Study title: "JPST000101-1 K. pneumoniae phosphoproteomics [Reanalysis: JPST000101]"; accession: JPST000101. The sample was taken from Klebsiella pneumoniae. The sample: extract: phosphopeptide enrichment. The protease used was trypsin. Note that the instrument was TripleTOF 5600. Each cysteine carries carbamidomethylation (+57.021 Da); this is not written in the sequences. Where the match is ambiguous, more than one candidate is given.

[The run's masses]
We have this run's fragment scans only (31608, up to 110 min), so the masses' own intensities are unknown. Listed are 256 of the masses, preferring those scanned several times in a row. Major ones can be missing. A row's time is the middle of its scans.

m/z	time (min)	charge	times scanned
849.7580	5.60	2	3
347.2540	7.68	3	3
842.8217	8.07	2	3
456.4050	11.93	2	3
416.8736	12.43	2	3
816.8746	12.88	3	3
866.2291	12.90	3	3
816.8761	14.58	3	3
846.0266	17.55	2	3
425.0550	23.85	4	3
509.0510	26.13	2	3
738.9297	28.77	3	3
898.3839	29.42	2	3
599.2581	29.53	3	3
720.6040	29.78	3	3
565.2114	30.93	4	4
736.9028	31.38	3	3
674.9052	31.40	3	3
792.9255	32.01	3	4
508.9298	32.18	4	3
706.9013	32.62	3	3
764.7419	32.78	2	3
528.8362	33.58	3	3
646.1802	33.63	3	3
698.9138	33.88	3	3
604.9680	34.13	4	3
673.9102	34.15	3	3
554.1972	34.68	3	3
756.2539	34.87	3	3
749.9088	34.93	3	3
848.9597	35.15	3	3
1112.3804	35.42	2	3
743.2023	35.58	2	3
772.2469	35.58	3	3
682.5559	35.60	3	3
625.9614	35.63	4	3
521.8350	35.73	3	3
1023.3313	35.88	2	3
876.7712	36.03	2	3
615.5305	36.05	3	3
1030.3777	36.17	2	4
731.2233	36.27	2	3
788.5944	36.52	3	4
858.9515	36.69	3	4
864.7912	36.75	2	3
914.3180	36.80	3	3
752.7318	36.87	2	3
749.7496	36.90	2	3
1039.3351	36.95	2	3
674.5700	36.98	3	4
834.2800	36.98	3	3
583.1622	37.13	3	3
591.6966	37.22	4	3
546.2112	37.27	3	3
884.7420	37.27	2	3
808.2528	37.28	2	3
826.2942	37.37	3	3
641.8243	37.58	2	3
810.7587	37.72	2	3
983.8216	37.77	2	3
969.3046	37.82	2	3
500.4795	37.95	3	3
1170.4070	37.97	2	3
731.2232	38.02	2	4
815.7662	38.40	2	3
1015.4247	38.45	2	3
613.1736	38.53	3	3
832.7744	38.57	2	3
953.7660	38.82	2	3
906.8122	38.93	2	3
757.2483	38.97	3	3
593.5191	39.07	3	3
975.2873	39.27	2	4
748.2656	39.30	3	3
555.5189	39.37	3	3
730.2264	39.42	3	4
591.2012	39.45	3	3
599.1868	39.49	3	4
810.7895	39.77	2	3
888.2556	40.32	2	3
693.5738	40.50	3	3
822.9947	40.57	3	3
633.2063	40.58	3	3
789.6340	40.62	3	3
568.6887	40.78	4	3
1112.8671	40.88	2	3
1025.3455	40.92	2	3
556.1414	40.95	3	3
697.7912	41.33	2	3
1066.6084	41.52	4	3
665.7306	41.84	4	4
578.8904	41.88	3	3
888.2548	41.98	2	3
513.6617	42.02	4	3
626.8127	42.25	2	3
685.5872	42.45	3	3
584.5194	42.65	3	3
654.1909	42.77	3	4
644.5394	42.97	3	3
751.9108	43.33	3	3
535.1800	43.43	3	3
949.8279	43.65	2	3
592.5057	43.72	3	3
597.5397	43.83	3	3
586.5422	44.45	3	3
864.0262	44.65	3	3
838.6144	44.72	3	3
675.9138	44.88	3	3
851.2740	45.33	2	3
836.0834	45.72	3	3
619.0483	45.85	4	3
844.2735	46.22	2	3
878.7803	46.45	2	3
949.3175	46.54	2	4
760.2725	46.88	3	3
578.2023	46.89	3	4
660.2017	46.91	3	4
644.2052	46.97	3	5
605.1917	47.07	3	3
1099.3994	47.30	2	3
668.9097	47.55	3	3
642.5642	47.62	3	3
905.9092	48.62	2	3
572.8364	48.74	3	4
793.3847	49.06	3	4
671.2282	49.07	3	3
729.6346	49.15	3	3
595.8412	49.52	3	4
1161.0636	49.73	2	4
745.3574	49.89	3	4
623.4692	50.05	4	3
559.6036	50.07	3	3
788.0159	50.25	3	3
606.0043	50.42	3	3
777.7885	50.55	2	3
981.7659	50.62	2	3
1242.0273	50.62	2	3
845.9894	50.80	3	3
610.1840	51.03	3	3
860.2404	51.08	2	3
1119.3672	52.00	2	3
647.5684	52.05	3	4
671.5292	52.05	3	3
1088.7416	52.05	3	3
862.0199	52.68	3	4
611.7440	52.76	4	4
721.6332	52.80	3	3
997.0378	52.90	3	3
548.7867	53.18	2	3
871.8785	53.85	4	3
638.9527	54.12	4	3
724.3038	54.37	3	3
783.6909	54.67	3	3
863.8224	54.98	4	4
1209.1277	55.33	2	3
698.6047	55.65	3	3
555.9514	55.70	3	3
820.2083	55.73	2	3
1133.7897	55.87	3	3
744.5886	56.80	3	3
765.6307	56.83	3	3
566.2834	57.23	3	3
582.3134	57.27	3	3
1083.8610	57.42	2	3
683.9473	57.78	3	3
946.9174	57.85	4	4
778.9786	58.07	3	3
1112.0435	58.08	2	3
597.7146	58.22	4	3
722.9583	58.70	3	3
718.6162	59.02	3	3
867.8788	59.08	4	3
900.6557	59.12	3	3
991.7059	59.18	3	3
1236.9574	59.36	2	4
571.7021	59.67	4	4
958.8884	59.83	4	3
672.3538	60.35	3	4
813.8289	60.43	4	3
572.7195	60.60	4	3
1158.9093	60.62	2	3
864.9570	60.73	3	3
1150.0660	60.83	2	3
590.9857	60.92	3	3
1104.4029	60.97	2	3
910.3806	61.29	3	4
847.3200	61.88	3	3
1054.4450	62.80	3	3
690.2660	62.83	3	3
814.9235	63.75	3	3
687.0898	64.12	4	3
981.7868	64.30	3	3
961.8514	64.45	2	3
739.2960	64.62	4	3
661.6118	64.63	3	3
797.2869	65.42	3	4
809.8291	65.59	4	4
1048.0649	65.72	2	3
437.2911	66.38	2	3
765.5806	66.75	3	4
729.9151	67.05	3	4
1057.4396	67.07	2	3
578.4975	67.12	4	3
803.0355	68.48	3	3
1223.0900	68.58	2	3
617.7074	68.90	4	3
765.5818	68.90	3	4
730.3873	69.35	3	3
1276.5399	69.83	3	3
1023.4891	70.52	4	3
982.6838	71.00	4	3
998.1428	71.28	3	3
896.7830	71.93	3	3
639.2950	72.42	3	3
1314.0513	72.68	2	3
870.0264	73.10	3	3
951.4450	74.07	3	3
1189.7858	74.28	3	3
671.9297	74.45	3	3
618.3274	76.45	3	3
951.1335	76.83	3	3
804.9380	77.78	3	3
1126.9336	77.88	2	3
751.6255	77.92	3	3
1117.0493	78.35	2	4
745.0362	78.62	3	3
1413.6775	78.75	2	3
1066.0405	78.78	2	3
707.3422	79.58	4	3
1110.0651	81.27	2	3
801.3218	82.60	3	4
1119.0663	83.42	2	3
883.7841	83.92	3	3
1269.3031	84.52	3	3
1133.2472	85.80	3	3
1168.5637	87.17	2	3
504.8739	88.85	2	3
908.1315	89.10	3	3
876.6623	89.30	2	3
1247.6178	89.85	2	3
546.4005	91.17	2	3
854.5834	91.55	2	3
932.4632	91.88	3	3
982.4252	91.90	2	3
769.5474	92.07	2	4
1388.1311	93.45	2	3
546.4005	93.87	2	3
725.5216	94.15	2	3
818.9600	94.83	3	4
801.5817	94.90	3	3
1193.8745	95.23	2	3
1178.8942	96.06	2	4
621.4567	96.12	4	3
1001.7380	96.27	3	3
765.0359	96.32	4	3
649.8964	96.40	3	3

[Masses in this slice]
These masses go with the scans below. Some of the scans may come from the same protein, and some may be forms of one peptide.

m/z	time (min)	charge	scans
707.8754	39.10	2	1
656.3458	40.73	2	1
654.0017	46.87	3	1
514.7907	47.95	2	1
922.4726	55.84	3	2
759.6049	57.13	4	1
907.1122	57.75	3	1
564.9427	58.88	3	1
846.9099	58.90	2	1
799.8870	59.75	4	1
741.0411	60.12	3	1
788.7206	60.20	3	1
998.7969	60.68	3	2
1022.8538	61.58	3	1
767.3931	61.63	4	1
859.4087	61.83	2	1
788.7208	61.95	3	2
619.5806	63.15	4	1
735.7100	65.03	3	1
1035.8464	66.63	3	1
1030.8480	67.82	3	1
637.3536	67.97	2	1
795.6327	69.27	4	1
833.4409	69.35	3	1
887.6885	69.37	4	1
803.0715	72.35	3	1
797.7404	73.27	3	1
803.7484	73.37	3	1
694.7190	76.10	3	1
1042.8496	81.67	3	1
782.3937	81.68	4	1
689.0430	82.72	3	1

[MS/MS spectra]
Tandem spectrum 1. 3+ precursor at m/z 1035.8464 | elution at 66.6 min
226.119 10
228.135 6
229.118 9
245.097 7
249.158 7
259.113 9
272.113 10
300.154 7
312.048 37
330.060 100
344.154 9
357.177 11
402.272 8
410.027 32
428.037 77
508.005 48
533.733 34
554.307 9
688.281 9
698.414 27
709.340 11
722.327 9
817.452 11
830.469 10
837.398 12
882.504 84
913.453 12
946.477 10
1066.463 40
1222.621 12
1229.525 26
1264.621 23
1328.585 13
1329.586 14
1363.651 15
Ions assigned: y7 817.45 | y8 +E 946.48 | y10 +YL 1222.62 | b5 709.34 | b6 +Q 837.40 | b8 +ND 1066.46 | b8^2 533.73 | b9 +Y 1229.53 | b10 +V 1328.59 | TGNA internal 344.15 | QLD internal 357.18 | b10 13C 1329.59
Hits:
1. M[Oxidation]RYELQNDYVVLTGNAYLEQLDSNIK, 90%

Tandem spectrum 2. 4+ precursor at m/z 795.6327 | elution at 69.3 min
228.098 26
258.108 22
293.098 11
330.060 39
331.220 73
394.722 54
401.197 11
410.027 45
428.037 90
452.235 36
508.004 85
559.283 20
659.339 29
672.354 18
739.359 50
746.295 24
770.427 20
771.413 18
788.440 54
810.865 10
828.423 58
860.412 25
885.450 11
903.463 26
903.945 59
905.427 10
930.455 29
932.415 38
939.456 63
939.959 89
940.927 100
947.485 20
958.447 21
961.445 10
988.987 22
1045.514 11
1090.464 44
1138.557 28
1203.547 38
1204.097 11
Ions assigned: y2 +RR 331.22 | y7 788.44 | y7^2 394.72 | y8 +D 903.46 | y8^2 452.24 | y10^2 +VD 559.28 | y12^2 +TV 659.34 | y13^2 +C 739.36 | y15^2 +EL 860.41 | y16^2 +S 903.95 | y17^2 +A 939.46 | y18^2 +V 988.99 | y19^2 +L 1045.51 | y21^2 +GE 1138.56 | y22^2 +M 1204.10 | b11 1090.46 | b12 +L 1203.55 | y7-H2O 770.43 | y7-NH3 771.41 | y8-H2O 885.45 | y17-H2O^2 930.46 | b3-H2O 228.10 | y17^2 13C 939.96
Hits:
1. GTSVFSGHMGELVASELCTVVDDGTIADRR, 90%

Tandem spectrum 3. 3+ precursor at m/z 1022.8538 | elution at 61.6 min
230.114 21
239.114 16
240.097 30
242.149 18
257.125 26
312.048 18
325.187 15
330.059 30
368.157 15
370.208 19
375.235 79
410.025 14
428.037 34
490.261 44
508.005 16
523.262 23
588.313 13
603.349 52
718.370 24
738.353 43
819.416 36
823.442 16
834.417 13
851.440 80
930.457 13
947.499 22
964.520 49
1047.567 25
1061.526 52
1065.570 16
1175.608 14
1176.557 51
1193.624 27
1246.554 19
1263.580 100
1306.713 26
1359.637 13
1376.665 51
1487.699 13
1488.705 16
Ions assigned: y3 +SLR 375.24 | y4 +D 490.26 | y5 +I 603.35 | y6 +D 718.37 | y7 +T 819.42 | y9 +NQ 1061.53 | y10 +D 1176.56 | y11 +S 1263.58 | y12 +L 1376.67 | b5 523.26 | b7 +SQ 738.35 | b8 +L 851.44 | b9 +L 964.52 | b10 +T 1065.57 | b11 +Q 1193.62 | b12 +L 1306.71 | y8-NH3 930.46 | y11-NH3 1246.55 | y12-NH3 1359.64 | y13-NH3 1487.70 | b8-NH3 834.42 | b9-NH3 947.50 | b10-H2O 1047.57 | b11-H2O 1175.61 | b11-H2O^2 588.31 | a8 823.44 | TQ internal 230.11 | QL internal 242.15 | QQ internal 257.13 | QLQ internal 370.21 | y13-NH3 13C 1488.71
Hits:
1. ISNAHSQLLTQLQQQLSDNQTDIDSLR, 99%

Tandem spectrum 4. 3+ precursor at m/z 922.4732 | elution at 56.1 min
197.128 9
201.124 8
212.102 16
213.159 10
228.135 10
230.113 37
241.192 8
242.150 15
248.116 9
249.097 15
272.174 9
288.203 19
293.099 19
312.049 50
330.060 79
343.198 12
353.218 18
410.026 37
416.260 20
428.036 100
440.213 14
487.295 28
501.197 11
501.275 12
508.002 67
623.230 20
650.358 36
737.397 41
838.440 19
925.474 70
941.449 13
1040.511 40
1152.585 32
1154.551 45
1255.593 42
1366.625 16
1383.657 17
Ions assigned: y2 +IR 288.20 | y3 +Q 416.26 | y4 +A 487.30 | y5 +Y 650.36 | y6 +S 737.40 | y7 +T 838.44 | y8 +S 925.47 | y9 +D 1040.51 | y10 +N 1154.55 | y11 +T 1255.59 | y12 +Q 1383.66 | b2 +LV 213.16 | y12-NH3 1366.63 | b4-H2O 353.22 | b12-H2O 1152.59 | QT-H2O internal 212.10 | IN internal 228.14 | QT internal 230.11 | LQ internal 242.15 | LQT internal 343.20
Hits:
1. LVGTINAGEEVSVLQTNDSTSYAQIR, 90%

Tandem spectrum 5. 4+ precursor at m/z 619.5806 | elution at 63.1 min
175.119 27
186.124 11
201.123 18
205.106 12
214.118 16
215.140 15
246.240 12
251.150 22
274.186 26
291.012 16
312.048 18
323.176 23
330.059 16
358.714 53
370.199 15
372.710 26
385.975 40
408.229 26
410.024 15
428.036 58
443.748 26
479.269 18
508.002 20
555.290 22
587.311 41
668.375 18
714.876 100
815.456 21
Ions assigned: y5 555.29 | y6 +L 668.38 | b2 +HL 251.15 | b6^2 323.18 | b7^2 +V 372.71 | b8 +A 815.46 | b8^2 408.23 | b9^2 +A 443.75 | b10^2 +A 479.27 | y2-NH3 201.12 | b3-H2O 370.20 | AAA internal 214.12
Hits:
1. HLHLSGVAAALSESSYALLEHAAK, 90%

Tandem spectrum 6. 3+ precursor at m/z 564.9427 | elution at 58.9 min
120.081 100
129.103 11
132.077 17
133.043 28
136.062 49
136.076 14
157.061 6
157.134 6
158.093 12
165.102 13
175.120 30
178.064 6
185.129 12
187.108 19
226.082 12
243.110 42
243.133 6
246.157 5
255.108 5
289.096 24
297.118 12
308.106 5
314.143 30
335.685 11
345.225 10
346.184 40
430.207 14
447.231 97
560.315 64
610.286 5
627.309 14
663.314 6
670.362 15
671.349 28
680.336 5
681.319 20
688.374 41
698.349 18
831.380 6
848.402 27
Ions assigned: y1 +R 175.12 | y3 +GN 346.18 | y4 +T 447.23 | y5 +L 560.32 | y6 +Q 688.37 | y7 +C 848.40 | b2 +NQ 243.11 | b3 +A 314.14 | b6 +LEA 627.31 | b7 +A 698.35 | y1-NH3 158.09 | y4-NH3 430.21 | y6-H2O 670.36 | y6-NH3 671.35 | y6-H2O^2 335.69 | y7-NH3 831.38 | b2-NH3 226.08 | b3-NH3 297.12 | b6-NH3 610.29 | b7-H2O 680.34 | b7-NH3 681.32 | AL-CO internal 157.13 | AL internal 185.13 | LE internal 243.13 | CQ internal 289.10 | FC internal 308.11 | F immonium 120.08 | C(cam) immonium 133.04
Hits:
1. NQALEAAFCQLTGNR, 99%

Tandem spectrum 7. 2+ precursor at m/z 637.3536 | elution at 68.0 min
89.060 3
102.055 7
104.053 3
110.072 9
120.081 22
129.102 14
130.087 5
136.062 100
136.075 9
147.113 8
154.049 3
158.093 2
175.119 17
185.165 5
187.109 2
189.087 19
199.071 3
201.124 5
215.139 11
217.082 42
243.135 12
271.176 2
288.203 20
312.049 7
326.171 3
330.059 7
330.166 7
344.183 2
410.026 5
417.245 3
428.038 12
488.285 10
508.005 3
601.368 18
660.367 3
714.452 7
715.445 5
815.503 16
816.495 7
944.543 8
Ions assigned: y1 +R 175.12 | y2 +I 288.20 | y3 +E 417.25 | y4 +A 488.29 | y5 +L 601.37 | y6 +L 714.45 | y7 +T 815.50 | y8 +E 944.54 | b2 +SE 217.08 | b3 +L 330.17 | y1-NH3 158.09 | y2-NH3 271.18 | b2-H2O 199.07 | a2 189.09 | LET-H2O internal 326.17 | LET internal 344.18 | E immonium 102.06
Hits:
1. SELETLLAEIR, 99%

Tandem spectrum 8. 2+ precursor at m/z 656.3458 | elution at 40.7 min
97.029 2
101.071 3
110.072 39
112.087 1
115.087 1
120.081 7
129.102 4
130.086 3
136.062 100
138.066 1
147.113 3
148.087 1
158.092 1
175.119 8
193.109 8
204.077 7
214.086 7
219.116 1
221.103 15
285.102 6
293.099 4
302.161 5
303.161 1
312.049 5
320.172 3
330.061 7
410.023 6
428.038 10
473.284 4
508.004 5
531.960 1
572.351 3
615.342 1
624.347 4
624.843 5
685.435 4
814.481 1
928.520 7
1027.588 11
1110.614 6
Ions assigned: y1 +R 175.12 | y4 +ANL 473.28 | y5 +V 572.35 | y6 +L 685.44 | y7 +E 814.48 | y8 +N 928.52 | y9 +V 1027.59 | b2 +HM[Oxidation] 285.10 | y1-NH3 158.09 | b2-CH4SO 221.10 | b3-CH4SO 320.17 | p-CH4SO^2 624.35 | H immonium 110.07 | R-NH3 immonium 112.09 | p-CH4SO^2 13C 624.84
Hits:
1. HM[Oxidation]VNELVANLR, 99%

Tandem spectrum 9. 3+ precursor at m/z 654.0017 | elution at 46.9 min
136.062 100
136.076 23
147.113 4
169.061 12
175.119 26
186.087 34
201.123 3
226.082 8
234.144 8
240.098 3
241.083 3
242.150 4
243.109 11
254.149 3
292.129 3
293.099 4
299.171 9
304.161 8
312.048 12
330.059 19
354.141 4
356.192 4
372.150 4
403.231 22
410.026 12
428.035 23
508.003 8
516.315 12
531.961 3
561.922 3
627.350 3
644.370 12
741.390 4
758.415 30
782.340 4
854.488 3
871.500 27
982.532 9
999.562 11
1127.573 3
Ions assigned: y1 +R 175.12 | y2 +E 304.16 | y3 +V 403.23 | y4 +I 516.32 | y5 +Q 644.37 | y6 +N 758.42 | y7 +L 871.50 | y8 +Q 999.56 | b2 +GQ 186.09 | b3 +I 299.17 | y5-NH3 627.35 | y6-NH3 741.39 | y8-NH3 982.53 | b2-NH3 169.06 | QI internal 242.15 | NQ internal 243.11 | QY internal 292.13 | QEN-H2O internal 354.14 | QLN internal 356.19 | QEN internal 372.15 | Y immonium 136.08
Hits:
1. GQIQENQYQLNQIVER, 99%

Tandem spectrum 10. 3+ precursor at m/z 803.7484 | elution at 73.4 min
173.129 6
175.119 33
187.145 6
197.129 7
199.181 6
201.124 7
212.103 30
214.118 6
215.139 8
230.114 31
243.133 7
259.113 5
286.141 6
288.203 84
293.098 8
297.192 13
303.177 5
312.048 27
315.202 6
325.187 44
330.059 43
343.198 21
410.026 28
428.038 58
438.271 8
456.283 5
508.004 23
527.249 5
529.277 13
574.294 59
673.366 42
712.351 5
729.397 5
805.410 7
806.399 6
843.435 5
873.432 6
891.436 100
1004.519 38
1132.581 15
Ions assigned: y1 +R 175.12 | y2 +L 288.20 | y5 +GND 574.29 | y6 +V 673.37 | y8 +SM 891.44 | y9 +I 1004.52 | y10 +Q 1132.58 | b3 +GAT 230.11 | b4 +L 343.20 | b5 +I 456.28 | y8-H2O 873.43 | b3-H2O 212.10 | b4-H2O 325.19 | b5-H2O 438.27 | a4 315.20 | IS-CO internal 173.13 | TL-CO internal 187.15 | TL-H2O internal 197.13 | IS internal 201.12 | TL internal 215.14 | IE internal 243.13
Hits:
1. GATLIGSGIETM[Oxidation]QQISMVGNDLR via the M+2 peak, 90%

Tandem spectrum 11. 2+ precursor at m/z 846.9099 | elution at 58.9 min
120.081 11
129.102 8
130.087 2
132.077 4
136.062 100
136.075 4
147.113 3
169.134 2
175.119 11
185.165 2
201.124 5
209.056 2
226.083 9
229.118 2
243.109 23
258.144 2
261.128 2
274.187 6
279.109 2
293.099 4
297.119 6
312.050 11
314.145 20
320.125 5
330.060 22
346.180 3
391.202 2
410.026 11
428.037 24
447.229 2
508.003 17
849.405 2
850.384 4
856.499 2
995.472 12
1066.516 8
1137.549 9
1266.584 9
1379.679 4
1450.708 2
The same neutral mass as scan 6, at another charge and at about the same time. The peaks in common include scan 6's b2, b3, y1, y3 and y4.
Ions assigned: y1 +R 175.12 | y3 +GN 346.18 | y4 +T 447.23 | y8 995.47 | y9 +A 1066.52 | y10 +A 1137.55 | y11 +E 1266.58 | y12 +L 1379.68 | y13 +A 1450.71 | b2 +NQ 243.11 | b3 +A 314.15 | b2-NH3 226.08 | b3-NH3 297.12 | F immonium 120.08
Hits:
1. NQALEAAFCQLTGNR, 99%

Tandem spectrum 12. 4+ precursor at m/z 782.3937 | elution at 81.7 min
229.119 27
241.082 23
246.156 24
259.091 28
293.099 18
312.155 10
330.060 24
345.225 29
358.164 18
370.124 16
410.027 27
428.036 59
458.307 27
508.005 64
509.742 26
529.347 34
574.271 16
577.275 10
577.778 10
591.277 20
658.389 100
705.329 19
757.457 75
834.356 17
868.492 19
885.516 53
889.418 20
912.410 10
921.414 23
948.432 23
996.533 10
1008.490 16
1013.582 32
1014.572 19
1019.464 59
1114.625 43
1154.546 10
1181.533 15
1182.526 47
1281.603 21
Ions assigned: y2 +AR 246.16 | y3 +V 345.23 | y4 +L 458.31 | y5 +A 529.35 | y6 +E 658.39 | y7 +V 757.46 | y8 +Q 885.52 | y9 +Q 1013.58 | y10 +T 1114.63 | y8-NH3 868.49 | b8-NH3 948.43 | b9-NH3 1019.46 | b9-H2O^2 509.74 | b10-H2O 1181.53 | b10-NH3 1182.53 | b10-H2O^2 591.28 | b11-NH3 1281.60 | b12-H2O^2 705.33 | DI internal 229.12 | EE-H2O internal 241.08 | EE internal 259.09 | VEE internal 358.16
Hits:
1. QPDIHTLCAYVEEEVDLTQQVEALVAR, 90%

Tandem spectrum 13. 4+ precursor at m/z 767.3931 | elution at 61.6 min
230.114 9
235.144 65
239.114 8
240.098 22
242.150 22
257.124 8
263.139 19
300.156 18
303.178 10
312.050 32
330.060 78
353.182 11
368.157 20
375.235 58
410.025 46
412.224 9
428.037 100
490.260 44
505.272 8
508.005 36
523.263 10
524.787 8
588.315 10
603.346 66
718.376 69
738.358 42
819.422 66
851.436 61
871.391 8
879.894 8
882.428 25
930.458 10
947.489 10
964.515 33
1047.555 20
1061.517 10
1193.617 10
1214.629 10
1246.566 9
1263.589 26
The same neutral mass as scan 3, at another charge and at about the same time. Shared peaks include that scan's b11, y3, y4, y5, y6, y7, y9 and y11.
Ions assigned: y3 +SLR 375.24 | y4 +D 490.26 | y5 +I 603.35 | y6 +D 718.38 | y7 +T 819.42 | y8 +Q 947.49 | y9 +N 1061.52 | y11 +SD 1263.59 | b5 523.26 | b7 +SQ 738.36 | b8 +L 851.44 | b9 +L 964.52 | b11 +TQ 1193.62 | y8-NH3 930.46 | y11-NH3 1246.57 | b10-H2O 1047.56 | b11-H2O^2 588.32 | TQ internal 230.11 | QL internal 242.15 | QQ internal 257.12
Hits:
1. ISNAHSQLLTQLQQQLSDNQTDIDSLR, 99%

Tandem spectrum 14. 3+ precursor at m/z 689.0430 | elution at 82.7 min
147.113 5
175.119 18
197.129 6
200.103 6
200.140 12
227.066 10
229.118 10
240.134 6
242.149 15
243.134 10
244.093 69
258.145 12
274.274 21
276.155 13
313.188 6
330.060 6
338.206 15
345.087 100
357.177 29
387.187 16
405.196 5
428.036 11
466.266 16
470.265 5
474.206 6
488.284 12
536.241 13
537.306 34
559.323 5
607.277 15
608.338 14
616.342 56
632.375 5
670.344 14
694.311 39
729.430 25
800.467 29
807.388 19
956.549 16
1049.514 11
Ions assigned: y1 +R 175.12 | y4 +ALE 488.28 | y5 +A 559.32 | y6 +G 616.34 | y7 +L 729.43 | y8 +A 800.47 | y10 +GV 956.55 | b3 +[Gln->pyro-Glu]-QLI 338.21 | b4 +Q 466.27 | b5 +A 537.31 | b6 +A 608.34 | y4-H2O 470.27 | a2 197.13 | GAA internal 200.10 | ALG internal 242.15 | IQA internal 313.19
Hits:
1. [Gln->pyro-Glu]-QLIQAALQMEGVALGAALER, 99%
Likely co-fragmented peptide: DQIIEAVSAM[Oxidation]SVMDVVELISAMEEK/4 at m/z 689.09, with y1 147.11 | b2 244.09 | y2 276.16 | b3 357.18 | y3 405.20 | y4 536.24 | y5 607.28 | b6 670.34 | y6 694.31 | y7 807.39 | y9 1049.51

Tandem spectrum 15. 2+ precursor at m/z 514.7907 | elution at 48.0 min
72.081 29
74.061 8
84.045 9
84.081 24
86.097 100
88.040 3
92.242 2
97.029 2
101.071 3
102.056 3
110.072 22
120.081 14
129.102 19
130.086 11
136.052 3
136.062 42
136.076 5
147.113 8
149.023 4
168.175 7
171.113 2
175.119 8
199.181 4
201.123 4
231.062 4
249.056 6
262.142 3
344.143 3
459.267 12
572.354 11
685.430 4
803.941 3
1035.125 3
Ions assigned: y1 +R 175.12 | y4 +GLN 459.27 | y5 +I 572.35 | y6 +I 685.43 | b2 +DD 231.06 | b3 +I 344.14 | a1 88.04 | L/I immonium 86.10
Hits:
1. DDIIIGLNR, 99%

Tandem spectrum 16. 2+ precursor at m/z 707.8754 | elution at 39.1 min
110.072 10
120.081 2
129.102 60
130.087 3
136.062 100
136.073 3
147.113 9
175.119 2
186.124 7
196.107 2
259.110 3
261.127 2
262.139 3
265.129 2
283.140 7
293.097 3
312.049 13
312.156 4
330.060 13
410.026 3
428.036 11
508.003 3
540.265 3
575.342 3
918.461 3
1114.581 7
Ions assigned: y1 +K 147.11 | y2 +D 262.14 | y5 +VTL 575.34 | y8 +DVE 918.46 | y10 +PV 1114.58 | y1-H2O 129.10 | y1-NH3 130.09 | b3-H2O 283.14
Hits:
1. DGKPVDVEVTLDK, 90%

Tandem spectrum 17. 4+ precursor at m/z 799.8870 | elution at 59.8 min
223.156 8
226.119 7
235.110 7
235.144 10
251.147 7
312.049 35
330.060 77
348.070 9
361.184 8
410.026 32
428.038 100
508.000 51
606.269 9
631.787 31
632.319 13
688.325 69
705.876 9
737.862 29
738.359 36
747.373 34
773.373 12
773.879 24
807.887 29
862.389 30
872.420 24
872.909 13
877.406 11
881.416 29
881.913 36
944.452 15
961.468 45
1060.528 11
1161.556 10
Ions assigned: y3 +ADR 361.18 | y7 747.37 | y8 +D 862.39 | y9 +V 961.47 | y10 +V 1060.53 | y11 +T 1161.56 | b5^2 251.15 | b12^2 631.79 | b13^2 +L 688.33 | b14^2 +V 737.86 | b15^2 +A 773.37 | b17^2 +SE 881.42 | b16-H2O^2 807.89 | b17-H2O^2 872.42 | b17-NH3^2 872.91 | FS internal 235.11 | b14^2 13C 738.36 | b15^2 13C 773.88 | b17^2 13C 881.91
Hits:
1. RGTSVFSGHM[Oxidation]GELVASELCTVVDDGTIADR via the M+1 peak, 90%

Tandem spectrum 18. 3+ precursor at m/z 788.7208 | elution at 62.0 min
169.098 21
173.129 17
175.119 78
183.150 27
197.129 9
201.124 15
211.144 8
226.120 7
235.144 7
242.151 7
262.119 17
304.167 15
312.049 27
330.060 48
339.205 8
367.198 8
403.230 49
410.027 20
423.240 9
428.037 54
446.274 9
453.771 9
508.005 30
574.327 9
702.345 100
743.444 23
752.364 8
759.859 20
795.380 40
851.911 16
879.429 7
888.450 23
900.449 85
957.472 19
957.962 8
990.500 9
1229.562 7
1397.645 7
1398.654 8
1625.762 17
Ions assigned: y1 +R 175.12 | y3 +LD 403.23 | y12^2 702.35 | y13^2 +N[Deamidated] 759.86 | y14^2 +A 795.38 | y15^2 +I 851.91 | y16^2 +P 900.45 | y17^2 +N 957.47 | b3 +VGF 304.17 | PI-CO internal 183.15 | PI internal 211.14 | FN internal 262.12
Hits:
1. VGFFNPIAN[Deamidated]GAEEETRLDLDR, 90%

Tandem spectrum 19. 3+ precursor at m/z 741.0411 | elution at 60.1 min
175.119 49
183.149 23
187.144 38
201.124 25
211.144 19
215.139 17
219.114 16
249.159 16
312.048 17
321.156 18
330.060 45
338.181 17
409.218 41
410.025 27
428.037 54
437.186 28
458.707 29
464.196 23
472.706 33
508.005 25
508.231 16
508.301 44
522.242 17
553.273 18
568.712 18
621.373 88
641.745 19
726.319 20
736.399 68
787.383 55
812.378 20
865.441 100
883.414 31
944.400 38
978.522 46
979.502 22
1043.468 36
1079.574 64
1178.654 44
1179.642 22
Ions assigned: y1 +R 175.12 | y2 +Y 338.18 | y3 +A 409.22 | y5 +LV 621.37 | y6 +D 736.40 | y7 +E 865.44 | y8 +I 978.52 | y9 +T 1079.57 | y10 +V 1178.65 | b2 +FA 219.11 | b7^2 437.19 | b8 +A 944.40 | b8^2 472.71 | b9 +V 1043.47 | b9^2 522.24 | y2-NH3 321.16 | b8-NH3^2 464.20 | TI-CO internal 187.14 | VT internal 201.12 | TI internal 215.14
Hits:
1. FAQQHNM[Oxidation]AVVTIEDLVAYR, 99%

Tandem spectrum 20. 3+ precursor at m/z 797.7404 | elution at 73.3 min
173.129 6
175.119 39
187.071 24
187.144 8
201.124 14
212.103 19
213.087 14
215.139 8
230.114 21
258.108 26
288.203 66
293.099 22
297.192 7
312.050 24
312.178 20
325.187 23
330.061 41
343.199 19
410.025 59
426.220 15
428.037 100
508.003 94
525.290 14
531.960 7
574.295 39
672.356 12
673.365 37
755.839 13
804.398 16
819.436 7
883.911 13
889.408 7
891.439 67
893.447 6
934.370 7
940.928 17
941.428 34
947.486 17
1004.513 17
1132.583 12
Ions assigned: y1 +R 175.12 | y2 +L 288.20 | y5 +GND 574.30 | y6 +V 673.37 | y7 +M 804.40 | y8 +S 891.44 | y9 +I 1004.51 | y10 +Q 1132.58 | b3 +GAT 230.11 | b4 +L 343.20 | b3-H2O 212.10 | b4-H2O 325.19
Hits:
1. GATLIGSGIETMQQISMVGNDLR, 90%

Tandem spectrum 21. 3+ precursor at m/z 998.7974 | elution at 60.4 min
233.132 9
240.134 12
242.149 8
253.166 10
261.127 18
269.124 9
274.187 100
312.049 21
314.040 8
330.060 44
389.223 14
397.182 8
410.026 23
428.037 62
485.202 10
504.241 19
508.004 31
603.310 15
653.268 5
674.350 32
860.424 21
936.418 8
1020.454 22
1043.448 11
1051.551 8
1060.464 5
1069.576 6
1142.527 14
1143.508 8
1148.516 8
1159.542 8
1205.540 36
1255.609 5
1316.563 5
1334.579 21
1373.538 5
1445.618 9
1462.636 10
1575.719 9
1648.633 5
Ions assigned: y2 +VR 274.19 | y4 +DD 504.24 | y5 +V 603.31 | y6 +A 674.35 | y7 +W 860.42 | y8 +C 1020.45 | y9 +Q 1148.52 | y10 +G 1205.54 | y11 +E 1334.58 | y12 +Q 1462.64 | y13 +I 1575.72 | b9 1060.46 | b10 +V 1159.54 | y11-H2O 1316.56 | y12-NH3 1445.62 | b3-H2O 269.12 | b4-H2O 397.18 | b5-NH3 485.20 | b9-NH3 1043.45 | b11-NH3 1255.61 | LM[Oxidation]-CO internal 233.13 | IQ internal 242.15 | LM[Oxidation] internal 261.13
Hits:
1. QGTQSWKDEVLM[Oxidation]IQEGQCWAVDDVR, 99%

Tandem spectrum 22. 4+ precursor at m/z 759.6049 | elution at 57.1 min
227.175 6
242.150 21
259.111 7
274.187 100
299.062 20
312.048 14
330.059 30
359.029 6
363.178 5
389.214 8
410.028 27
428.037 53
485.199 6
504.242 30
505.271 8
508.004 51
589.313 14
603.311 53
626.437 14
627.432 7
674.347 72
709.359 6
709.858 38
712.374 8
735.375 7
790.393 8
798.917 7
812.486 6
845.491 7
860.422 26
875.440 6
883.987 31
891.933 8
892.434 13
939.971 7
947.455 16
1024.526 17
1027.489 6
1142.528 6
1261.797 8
Ions assigned: y2 +VR 274.19 | y3 +D 389.21 | y5 +RE 674.35 | y14^2 891.93 | y17^2 +AAE 1027.49 | b6^2 363.18 | y15-H2O^2 947.46 | y14^2 13C 892.43
Hits:
1. LS[Phospho]PHIPAWAAETITTSWQCMREDVR, 90%

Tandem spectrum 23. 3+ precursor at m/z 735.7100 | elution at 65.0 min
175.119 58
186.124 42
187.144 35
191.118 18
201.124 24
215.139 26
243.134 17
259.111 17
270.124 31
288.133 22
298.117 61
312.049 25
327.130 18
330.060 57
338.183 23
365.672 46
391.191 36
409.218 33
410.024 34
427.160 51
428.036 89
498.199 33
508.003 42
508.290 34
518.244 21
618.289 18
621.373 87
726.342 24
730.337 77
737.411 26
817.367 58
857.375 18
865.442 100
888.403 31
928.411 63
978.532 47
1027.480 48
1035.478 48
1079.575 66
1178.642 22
Against scan 19, the neutral mass is about 15.99 Da lighter. Shared peaks include that scan's y1, y2, y3, y5, y7, y8, y9 and y10. Moved by the same mass: that scan's b8 to 928.41, b9 to 1027.48.
Ions assigned: y1 +R 175.12 | y2 +Y 338.18 | y3 +A 409.22 | y4 +V 508.29 | y5 +L 621.37 | y7 +ED 865.44 | y8 +I 978.53 | y9 +T 1079.58 | y10 +V 1178.64 | b7 857.38 | b8 +A 928.41 | b9 +V 1027.48 | a2 191.12
Hits:
1. FAQQHNMAVVTIEDLVAYR, 99%

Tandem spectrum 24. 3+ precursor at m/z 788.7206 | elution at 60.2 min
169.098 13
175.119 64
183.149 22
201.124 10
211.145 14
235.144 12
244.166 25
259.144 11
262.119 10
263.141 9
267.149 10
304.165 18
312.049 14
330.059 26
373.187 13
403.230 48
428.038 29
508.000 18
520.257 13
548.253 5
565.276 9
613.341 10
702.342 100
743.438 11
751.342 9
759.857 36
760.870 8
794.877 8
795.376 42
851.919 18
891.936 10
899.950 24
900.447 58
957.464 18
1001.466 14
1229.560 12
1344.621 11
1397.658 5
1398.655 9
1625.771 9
Same precursor as scan 18, but 2 min earlier. The peaks in common include that scan's y1, y3, y12^2, y13^2, y14^2, y15^2, y16^2 and y17^2.
Ions assigned: y1 +R 175.12 | y3 +LD 403.23 | y12^2 702.34 | y13^2 +N[Deamidated] 759.86 | y14^2 +A 795.38 | y15^2 +I 851.92 | y16^2 +P 900.45 | y17^2 +N 957.46 | b3 +VGF 304.17 | b5 +FN 565.28 | y13-NH3^2 751.34 | y16-NH3^2 891.94 | b5-NH3 548.25 | b10-NH3 1001.47 | PI-CO internal 183.15 | PI internal 211.15 | FN internal 262.12
Hits:
1. VGFFNPIAN[Deamidated]GAEEETRLDLDR, 90%

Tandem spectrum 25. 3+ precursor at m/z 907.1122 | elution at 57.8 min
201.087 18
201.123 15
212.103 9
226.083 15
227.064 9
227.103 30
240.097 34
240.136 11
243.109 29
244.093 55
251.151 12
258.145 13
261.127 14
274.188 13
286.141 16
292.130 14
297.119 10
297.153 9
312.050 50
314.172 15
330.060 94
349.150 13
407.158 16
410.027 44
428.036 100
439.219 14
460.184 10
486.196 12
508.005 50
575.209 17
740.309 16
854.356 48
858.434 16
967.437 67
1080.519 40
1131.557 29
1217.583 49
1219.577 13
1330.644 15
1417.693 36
Ions assigned: y3 +YEK 439.22 | y6 +GDE 740.31 | y7 +N 854.36 | y8 +I 967.44 | y9 +I 1080.52 | y10 +H 1217.58 | y12 +SL 1417.69 | y15^2 +AVQ 858.43 | b3 +LAE 314.17 | y2-H2O 258.15 | DVA internal 286.14 | QGY internal 349.15 | YQD internal 407.16
Hits:
1. LAEQGYQDVAVQSLHIINGDEYEK, 90%

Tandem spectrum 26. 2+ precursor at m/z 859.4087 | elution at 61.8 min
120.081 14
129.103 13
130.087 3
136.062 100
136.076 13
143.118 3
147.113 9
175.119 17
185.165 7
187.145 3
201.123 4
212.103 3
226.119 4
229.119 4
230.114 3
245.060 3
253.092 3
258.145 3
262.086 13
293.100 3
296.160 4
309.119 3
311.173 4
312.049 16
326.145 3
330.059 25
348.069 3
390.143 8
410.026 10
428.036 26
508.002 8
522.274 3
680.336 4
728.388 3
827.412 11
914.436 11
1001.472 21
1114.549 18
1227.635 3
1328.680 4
Ions assigned: y1 +R 175.12 | y4 +AFE 522.27 | y6 +GT 680.34 | y7 +F 827.41 | y8 +S 914.44 | y9 +S 1001.47 | y10 +L 1114.55 | y11 +L 1227.64 | y12 +T 1328.68 | b2 +M[Oxidation]N 262.09 | b3 +Q 390.14 | b2-NH3 245.06 | b3-CH4SO 326.15 | GTA-H2O internal 212.10 | GTA internal 230.11 | F immonium 120.08
Hits:
1. M[Oxidation]NQTLLSSFGTAFER, 90%

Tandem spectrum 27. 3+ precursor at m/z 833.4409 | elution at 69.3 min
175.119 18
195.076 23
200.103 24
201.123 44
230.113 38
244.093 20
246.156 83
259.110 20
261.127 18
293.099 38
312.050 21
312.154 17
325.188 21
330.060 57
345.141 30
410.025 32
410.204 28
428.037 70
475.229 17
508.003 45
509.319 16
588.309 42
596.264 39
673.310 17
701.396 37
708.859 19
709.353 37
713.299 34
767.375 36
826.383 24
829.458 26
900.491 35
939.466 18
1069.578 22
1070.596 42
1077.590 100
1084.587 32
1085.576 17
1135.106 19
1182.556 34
Ions assigned: y1 +R 175.12 | y2 +A 246.16 | y4 +ND 475.23 | y5 +L 588.31 | y6 +L 701.40 | y7 +Q 829.46 | y8 +A 900.49 | y10 +GL 1070.60 | y20^2 1077.59 | y21^2 +D 1135.11 | b2 +TQ 230.11 | b3 +D 345.14 | b20^2 1069.58 | PAALR internal 509.32
Hits:
1. TQDPAALRPYLSDGLAQLLNDAR, 99%

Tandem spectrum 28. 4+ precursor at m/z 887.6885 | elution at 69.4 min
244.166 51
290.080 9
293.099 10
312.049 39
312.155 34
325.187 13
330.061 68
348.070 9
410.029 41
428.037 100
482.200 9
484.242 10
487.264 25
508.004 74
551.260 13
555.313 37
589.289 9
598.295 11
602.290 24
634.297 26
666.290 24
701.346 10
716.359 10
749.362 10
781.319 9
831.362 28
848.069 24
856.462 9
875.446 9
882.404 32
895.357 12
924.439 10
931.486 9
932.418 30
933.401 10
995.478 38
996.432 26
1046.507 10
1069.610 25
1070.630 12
Ions assigned: y5 551.26 | y6 +D 666.29 | y7 +D 781.32 | y8 +N 895.36 | b5 482.20 | b9 882.40 | b10 +L 995.48 | b12^2 +VT 598.30 | b17^2 856.46 | y5-CH4SO 487.26 | y6-CH4SO 602.29 | y8-CH4SO 831.36 | b8-H2O 749.36 | b12-H2O^2 589.29 | b19-H2O^2 931.49
Hits:
1. GGHTEATIDLVTLAGFKPAGVLCELTNDDGTM[Oxidation]AR via the M+1 peak, 90%

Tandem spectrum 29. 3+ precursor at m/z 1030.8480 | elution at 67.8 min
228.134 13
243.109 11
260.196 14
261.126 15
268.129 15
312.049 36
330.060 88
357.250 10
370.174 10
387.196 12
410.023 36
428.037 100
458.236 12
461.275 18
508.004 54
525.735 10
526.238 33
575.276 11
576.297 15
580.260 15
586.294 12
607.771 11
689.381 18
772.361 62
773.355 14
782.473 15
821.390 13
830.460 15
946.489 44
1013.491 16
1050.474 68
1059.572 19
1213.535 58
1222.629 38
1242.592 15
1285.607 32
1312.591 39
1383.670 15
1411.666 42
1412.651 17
Ions assigned: y2 +IK 260.20 | y4 +SN 461.28 | y5 +D 576.30 | y6 +L 689.38 | y8 +EQ 946.49 | y9 +L 1059.57 | y10 +Y 1222.63 | b4 580.26 | b6 +LQ 821.39 | b8 +ND 1050.47 | b8^2 525.74 | b9 +Y 1213.54 | b10 +V 1312.59 | b11 +V 1411.67 | a11 1383.67 | GNA internal 243.11 | b8^2 13C 526.24
Hits:
1. MRYELQNDYVVLTGNAYLEQLDSNIK via the M+1 peak, 95%

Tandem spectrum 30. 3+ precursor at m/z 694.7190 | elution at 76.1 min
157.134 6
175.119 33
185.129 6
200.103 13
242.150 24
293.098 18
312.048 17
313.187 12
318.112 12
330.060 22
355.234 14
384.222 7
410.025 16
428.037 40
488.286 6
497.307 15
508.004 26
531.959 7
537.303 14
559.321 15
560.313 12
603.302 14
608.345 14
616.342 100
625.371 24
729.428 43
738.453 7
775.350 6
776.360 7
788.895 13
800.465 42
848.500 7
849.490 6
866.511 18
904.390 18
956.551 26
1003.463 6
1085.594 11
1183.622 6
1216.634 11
Relative to scan 14, this peptide measures about 17.03 Da heavier. Recurring here: scan 14's y1, y4, y5, y6, y7, y8 and y10. Shifted by that mass: scan 14's b3 to 355.23, b6 to 625.37.
Ions assigned: y1 +R 175.12 | y4 +ALE 488.29 | y5 +A 559.32 | y6 +G 616.34 | y7 +L 729.43 | y8 +A 800.47 | y10 +GV 956.55 | y11 +E 1085.59 | y12 +M 1216.63 | b2 +QL 242.15 | b3 +I 355.23 | b6 +QAA 625.37 | b7 +L 738.45 | b8 +Q 866.51 | b11 +MEG 1183.62 | b5-NH3 537.30 | b6-NH3 608.35 | b8-H2O 848.50 | b8-NH3 849.49 | AL-CO internal 157.13 | AL internal 185.13 | QA internal 200.10 | IQA internal 313.19 | MEG internal 318.11 | IQAA internal 384.22
Hits:
1. QLIQAALQMEGVALGAALER, 99%

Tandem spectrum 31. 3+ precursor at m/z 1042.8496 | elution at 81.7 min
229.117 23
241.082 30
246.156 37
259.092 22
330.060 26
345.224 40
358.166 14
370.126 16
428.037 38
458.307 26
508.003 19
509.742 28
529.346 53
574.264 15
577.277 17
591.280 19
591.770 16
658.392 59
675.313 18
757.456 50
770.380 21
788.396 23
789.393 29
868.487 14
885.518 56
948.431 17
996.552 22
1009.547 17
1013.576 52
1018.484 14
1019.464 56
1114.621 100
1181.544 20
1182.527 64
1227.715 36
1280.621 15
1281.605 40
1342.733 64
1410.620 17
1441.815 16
The same neutral mass as scan 12, at another charge and at about the same time. Shared peaks include that scan's y3, y4, y5, y6, y7, y8, y9 and y10.
Ions assigned: y2 +AR 246.16 | y3 +V 345.22 | y4 +L 458.31 | y5 +A 529.35 | y6 +E 658.39 | y7 +V 757.46 | y8 +Q 885.52 | y9 +Q 1013.58 | y10 +T 1114.62 | y11 +L 1227.72 | y12 +D 1342.73 | y13 +V 1441.82 | b5 591.28 | y8-NH3 868.49 | y9-NH3 996.55 | b5-NH3 574.26 | b6-NH3 675.31 | b7-NH3 788.40 | b8-NH3 948.43 | b9-H2O 1018.48 | b9-NH3 1019.46 | b9-H2O^2 509.74 | b10-H2O 1181.54 | b10-NH3 1182.53 | b10-NH3^2 591.77 | b11-H2O 1280.62 | b11-NH3 1281.61 | b12-NH3 1410.62 | DI internal 229.12 | EE-H2O internal 241.08 | EE internal 259.09
Hits:
1. QPDIHTLCAYVEEEVDLTQQVEALVAR, 99%

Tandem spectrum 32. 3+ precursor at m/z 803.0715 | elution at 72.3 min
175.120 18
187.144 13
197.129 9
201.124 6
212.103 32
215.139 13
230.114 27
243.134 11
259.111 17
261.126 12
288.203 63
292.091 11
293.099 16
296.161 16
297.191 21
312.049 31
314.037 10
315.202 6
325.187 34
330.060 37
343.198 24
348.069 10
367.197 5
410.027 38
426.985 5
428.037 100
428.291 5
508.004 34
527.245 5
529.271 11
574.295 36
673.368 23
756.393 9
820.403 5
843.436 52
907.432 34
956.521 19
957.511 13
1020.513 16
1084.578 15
Against scan 20, this peptide measures about 15.99 Da heavier. Shared peaks include scan 20's b3, b4, y1, y2, y5 and y6. Shifted by that mass: that scan's y7 to 820.40, y8 to 907.43, y9 to 1020.51.
Ions assigned: y1 +R 175.12 | y2 +L 288.20 | y5 +GND 574.30 | y6 +V 673.37 | y7 +M[Oxidation] 820.40 | y8 +S 907.43 | y9 +I 1020.51 | b3 +GAT 230.11 | b4 +L 343.20 | y8-CH4SO 843.44 | y9-CH4SO 956.52 | y10-CH4SO 1084.58 | b3-H2O 212.10 | b4-H2O 325.19 | a4 315.20
Hits:
1. GATLIGSGIETMQQISM[Oxidation]VGNDLR, 90%

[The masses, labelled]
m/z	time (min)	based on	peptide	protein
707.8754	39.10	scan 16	DGKPVDVEVTLDK	degQ
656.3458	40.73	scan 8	HM[Oxidation]VNELVANLR	tpiA
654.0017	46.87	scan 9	GQIQENQYQLNQIVER	ygbF
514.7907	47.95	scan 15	DDIIIGLNR	degQ
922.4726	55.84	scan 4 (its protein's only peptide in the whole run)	LVGTINAGEEVSVLQTNDSTSYAQIR	Arylsulfatase (A0A0W8AX28) (rests on one peptide)
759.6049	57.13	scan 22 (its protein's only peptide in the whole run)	LS[Phospho]PHIPAWAAETITTSWQCMREDVR	aseR (rests on one peptide)
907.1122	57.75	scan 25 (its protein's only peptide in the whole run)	LAEQGYQDVAVQSLHIINGDEYEK	cbiK (rests on one peptide)
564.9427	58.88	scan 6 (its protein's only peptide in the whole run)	NQALEAAFCQLTGNR	arnB (rests on one peptide)
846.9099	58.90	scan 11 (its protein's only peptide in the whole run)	NQALEAAFCQLTGNR	arnB (rests on one peptide)
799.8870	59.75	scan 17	RGTSVFSGHM[Oxidation]GELVASELCTVVDDGTIADR via the M+1 peak	tldD
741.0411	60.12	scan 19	FAQQHNM[Oxidation]AVVTIEDLVAYR	ribB
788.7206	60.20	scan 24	VGFFNPIAN[Deamidated]GAEEETRLDLDR	rpsP
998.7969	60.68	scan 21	QGTQSWKDEVLM[Oxidation]IQEGQCWAVDDVR	Lipoprotein (A0A483GVG6)
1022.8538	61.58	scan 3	ISNAHSQLLTQLQQQLSDNQTDIDSLR	ygbF
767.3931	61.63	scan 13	ISNAHSQLLTQLQQQLSDNQTDIDSLR	ygbF
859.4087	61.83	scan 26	M[Oxidation]NQTLLSSFGTAFER	ribB
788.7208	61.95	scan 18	VGFFNPIAN[Deamidated]GAEEETRLDLDR	rpsP
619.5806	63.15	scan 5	HLHLSGVAAALSESSYALLEHAAK	Carbohydrate kinase PfkB domain-containing protein (A0A919LXD9)
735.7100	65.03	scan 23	FAQQHNMAVVTIEDLVAYR	ribB
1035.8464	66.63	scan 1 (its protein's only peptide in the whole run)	M[Oxidation]RYELQNDYVVLTGNAYLEQLDSNIK	lptC (rests on one peptide)
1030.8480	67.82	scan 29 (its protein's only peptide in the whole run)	MRYELQNDYVVLTGNAYLEQLDSNIK via the M+1 peak	lptC (rests on one peptide)
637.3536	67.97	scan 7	SELETLLAEIR	serS
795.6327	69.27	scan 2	GTSVFSGHMGELVASELCTVVDDGTIADRR	tldD
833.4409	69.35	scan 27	TQDPAALRPYLSDGLAQLLNDAR	Lipoprotein (A0A483GVG6)
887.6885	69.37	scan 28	GGHTEATIDLVTLAGFKPAGVLCELTNDDGTM[Oxidation]AR via the M+1 peak	ribB
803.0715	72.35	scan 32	GATLIGSGIETMQQISM[Oxidation]VGNDLR	tldD
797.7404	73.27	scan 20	GATLIGSGIETMQQISMVGNDLR	tldD
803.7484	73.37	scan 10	GATLIGSGIETM[Oxidation]QQISMVGNDLR via the M+2 peak	tldD
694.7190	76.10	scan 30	QLIQAALQMEGVALGAALER	dapB
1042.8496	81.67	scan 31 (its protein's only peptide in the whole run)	QPDIHTLCAYVEEEVDLTQQVEALVAR	PTS permease (A6THW4) (rests on one peptide)
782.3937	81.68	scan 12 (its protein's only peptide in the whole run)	QPDIHTLCAYVEEEVDLTQQVEALVAR	PTS permease (A6THW4) (rests on one peptide)
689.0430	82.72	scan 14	[Gln->pyro-Glu]-QLIQAALQMEGVALGAALER	dapB

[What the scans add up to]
- Scans 2, 10, 17, 20 and 32: 3 peptides of Suppresses inhibitory activity of CsrA (tldD, A6TER1). These scans cover residues 276-306 and 424-446 of its 481 residues.
- Scans 3, 9 and 13: 2 peptides of Cell division coordinator CpoB (ygbF, A0A378AH82). These scans cover residues 48-90 of its 268 residues.
- Scans 15 and 16: 2 peptides of peptidase Do (degQ, A0AAW8A9W2). These scans cover residues 348-360 and 411-419 of its 455 residues.
- Scans 19, 23, 26 and 28: 3 peptides of 3,4-dihydroxy-2-butanone 4-phosphate synthase (ribB, A6TE29). These scans cover residues 1-15, 151-184 and 191-209 of its 217 residues.
- Scans 21 and 27: 2 peptides of Lipoprotein (ETE71_14680, A0A483GVG6). These scans cover residues 57-79 and 127-151 of its 171 residues.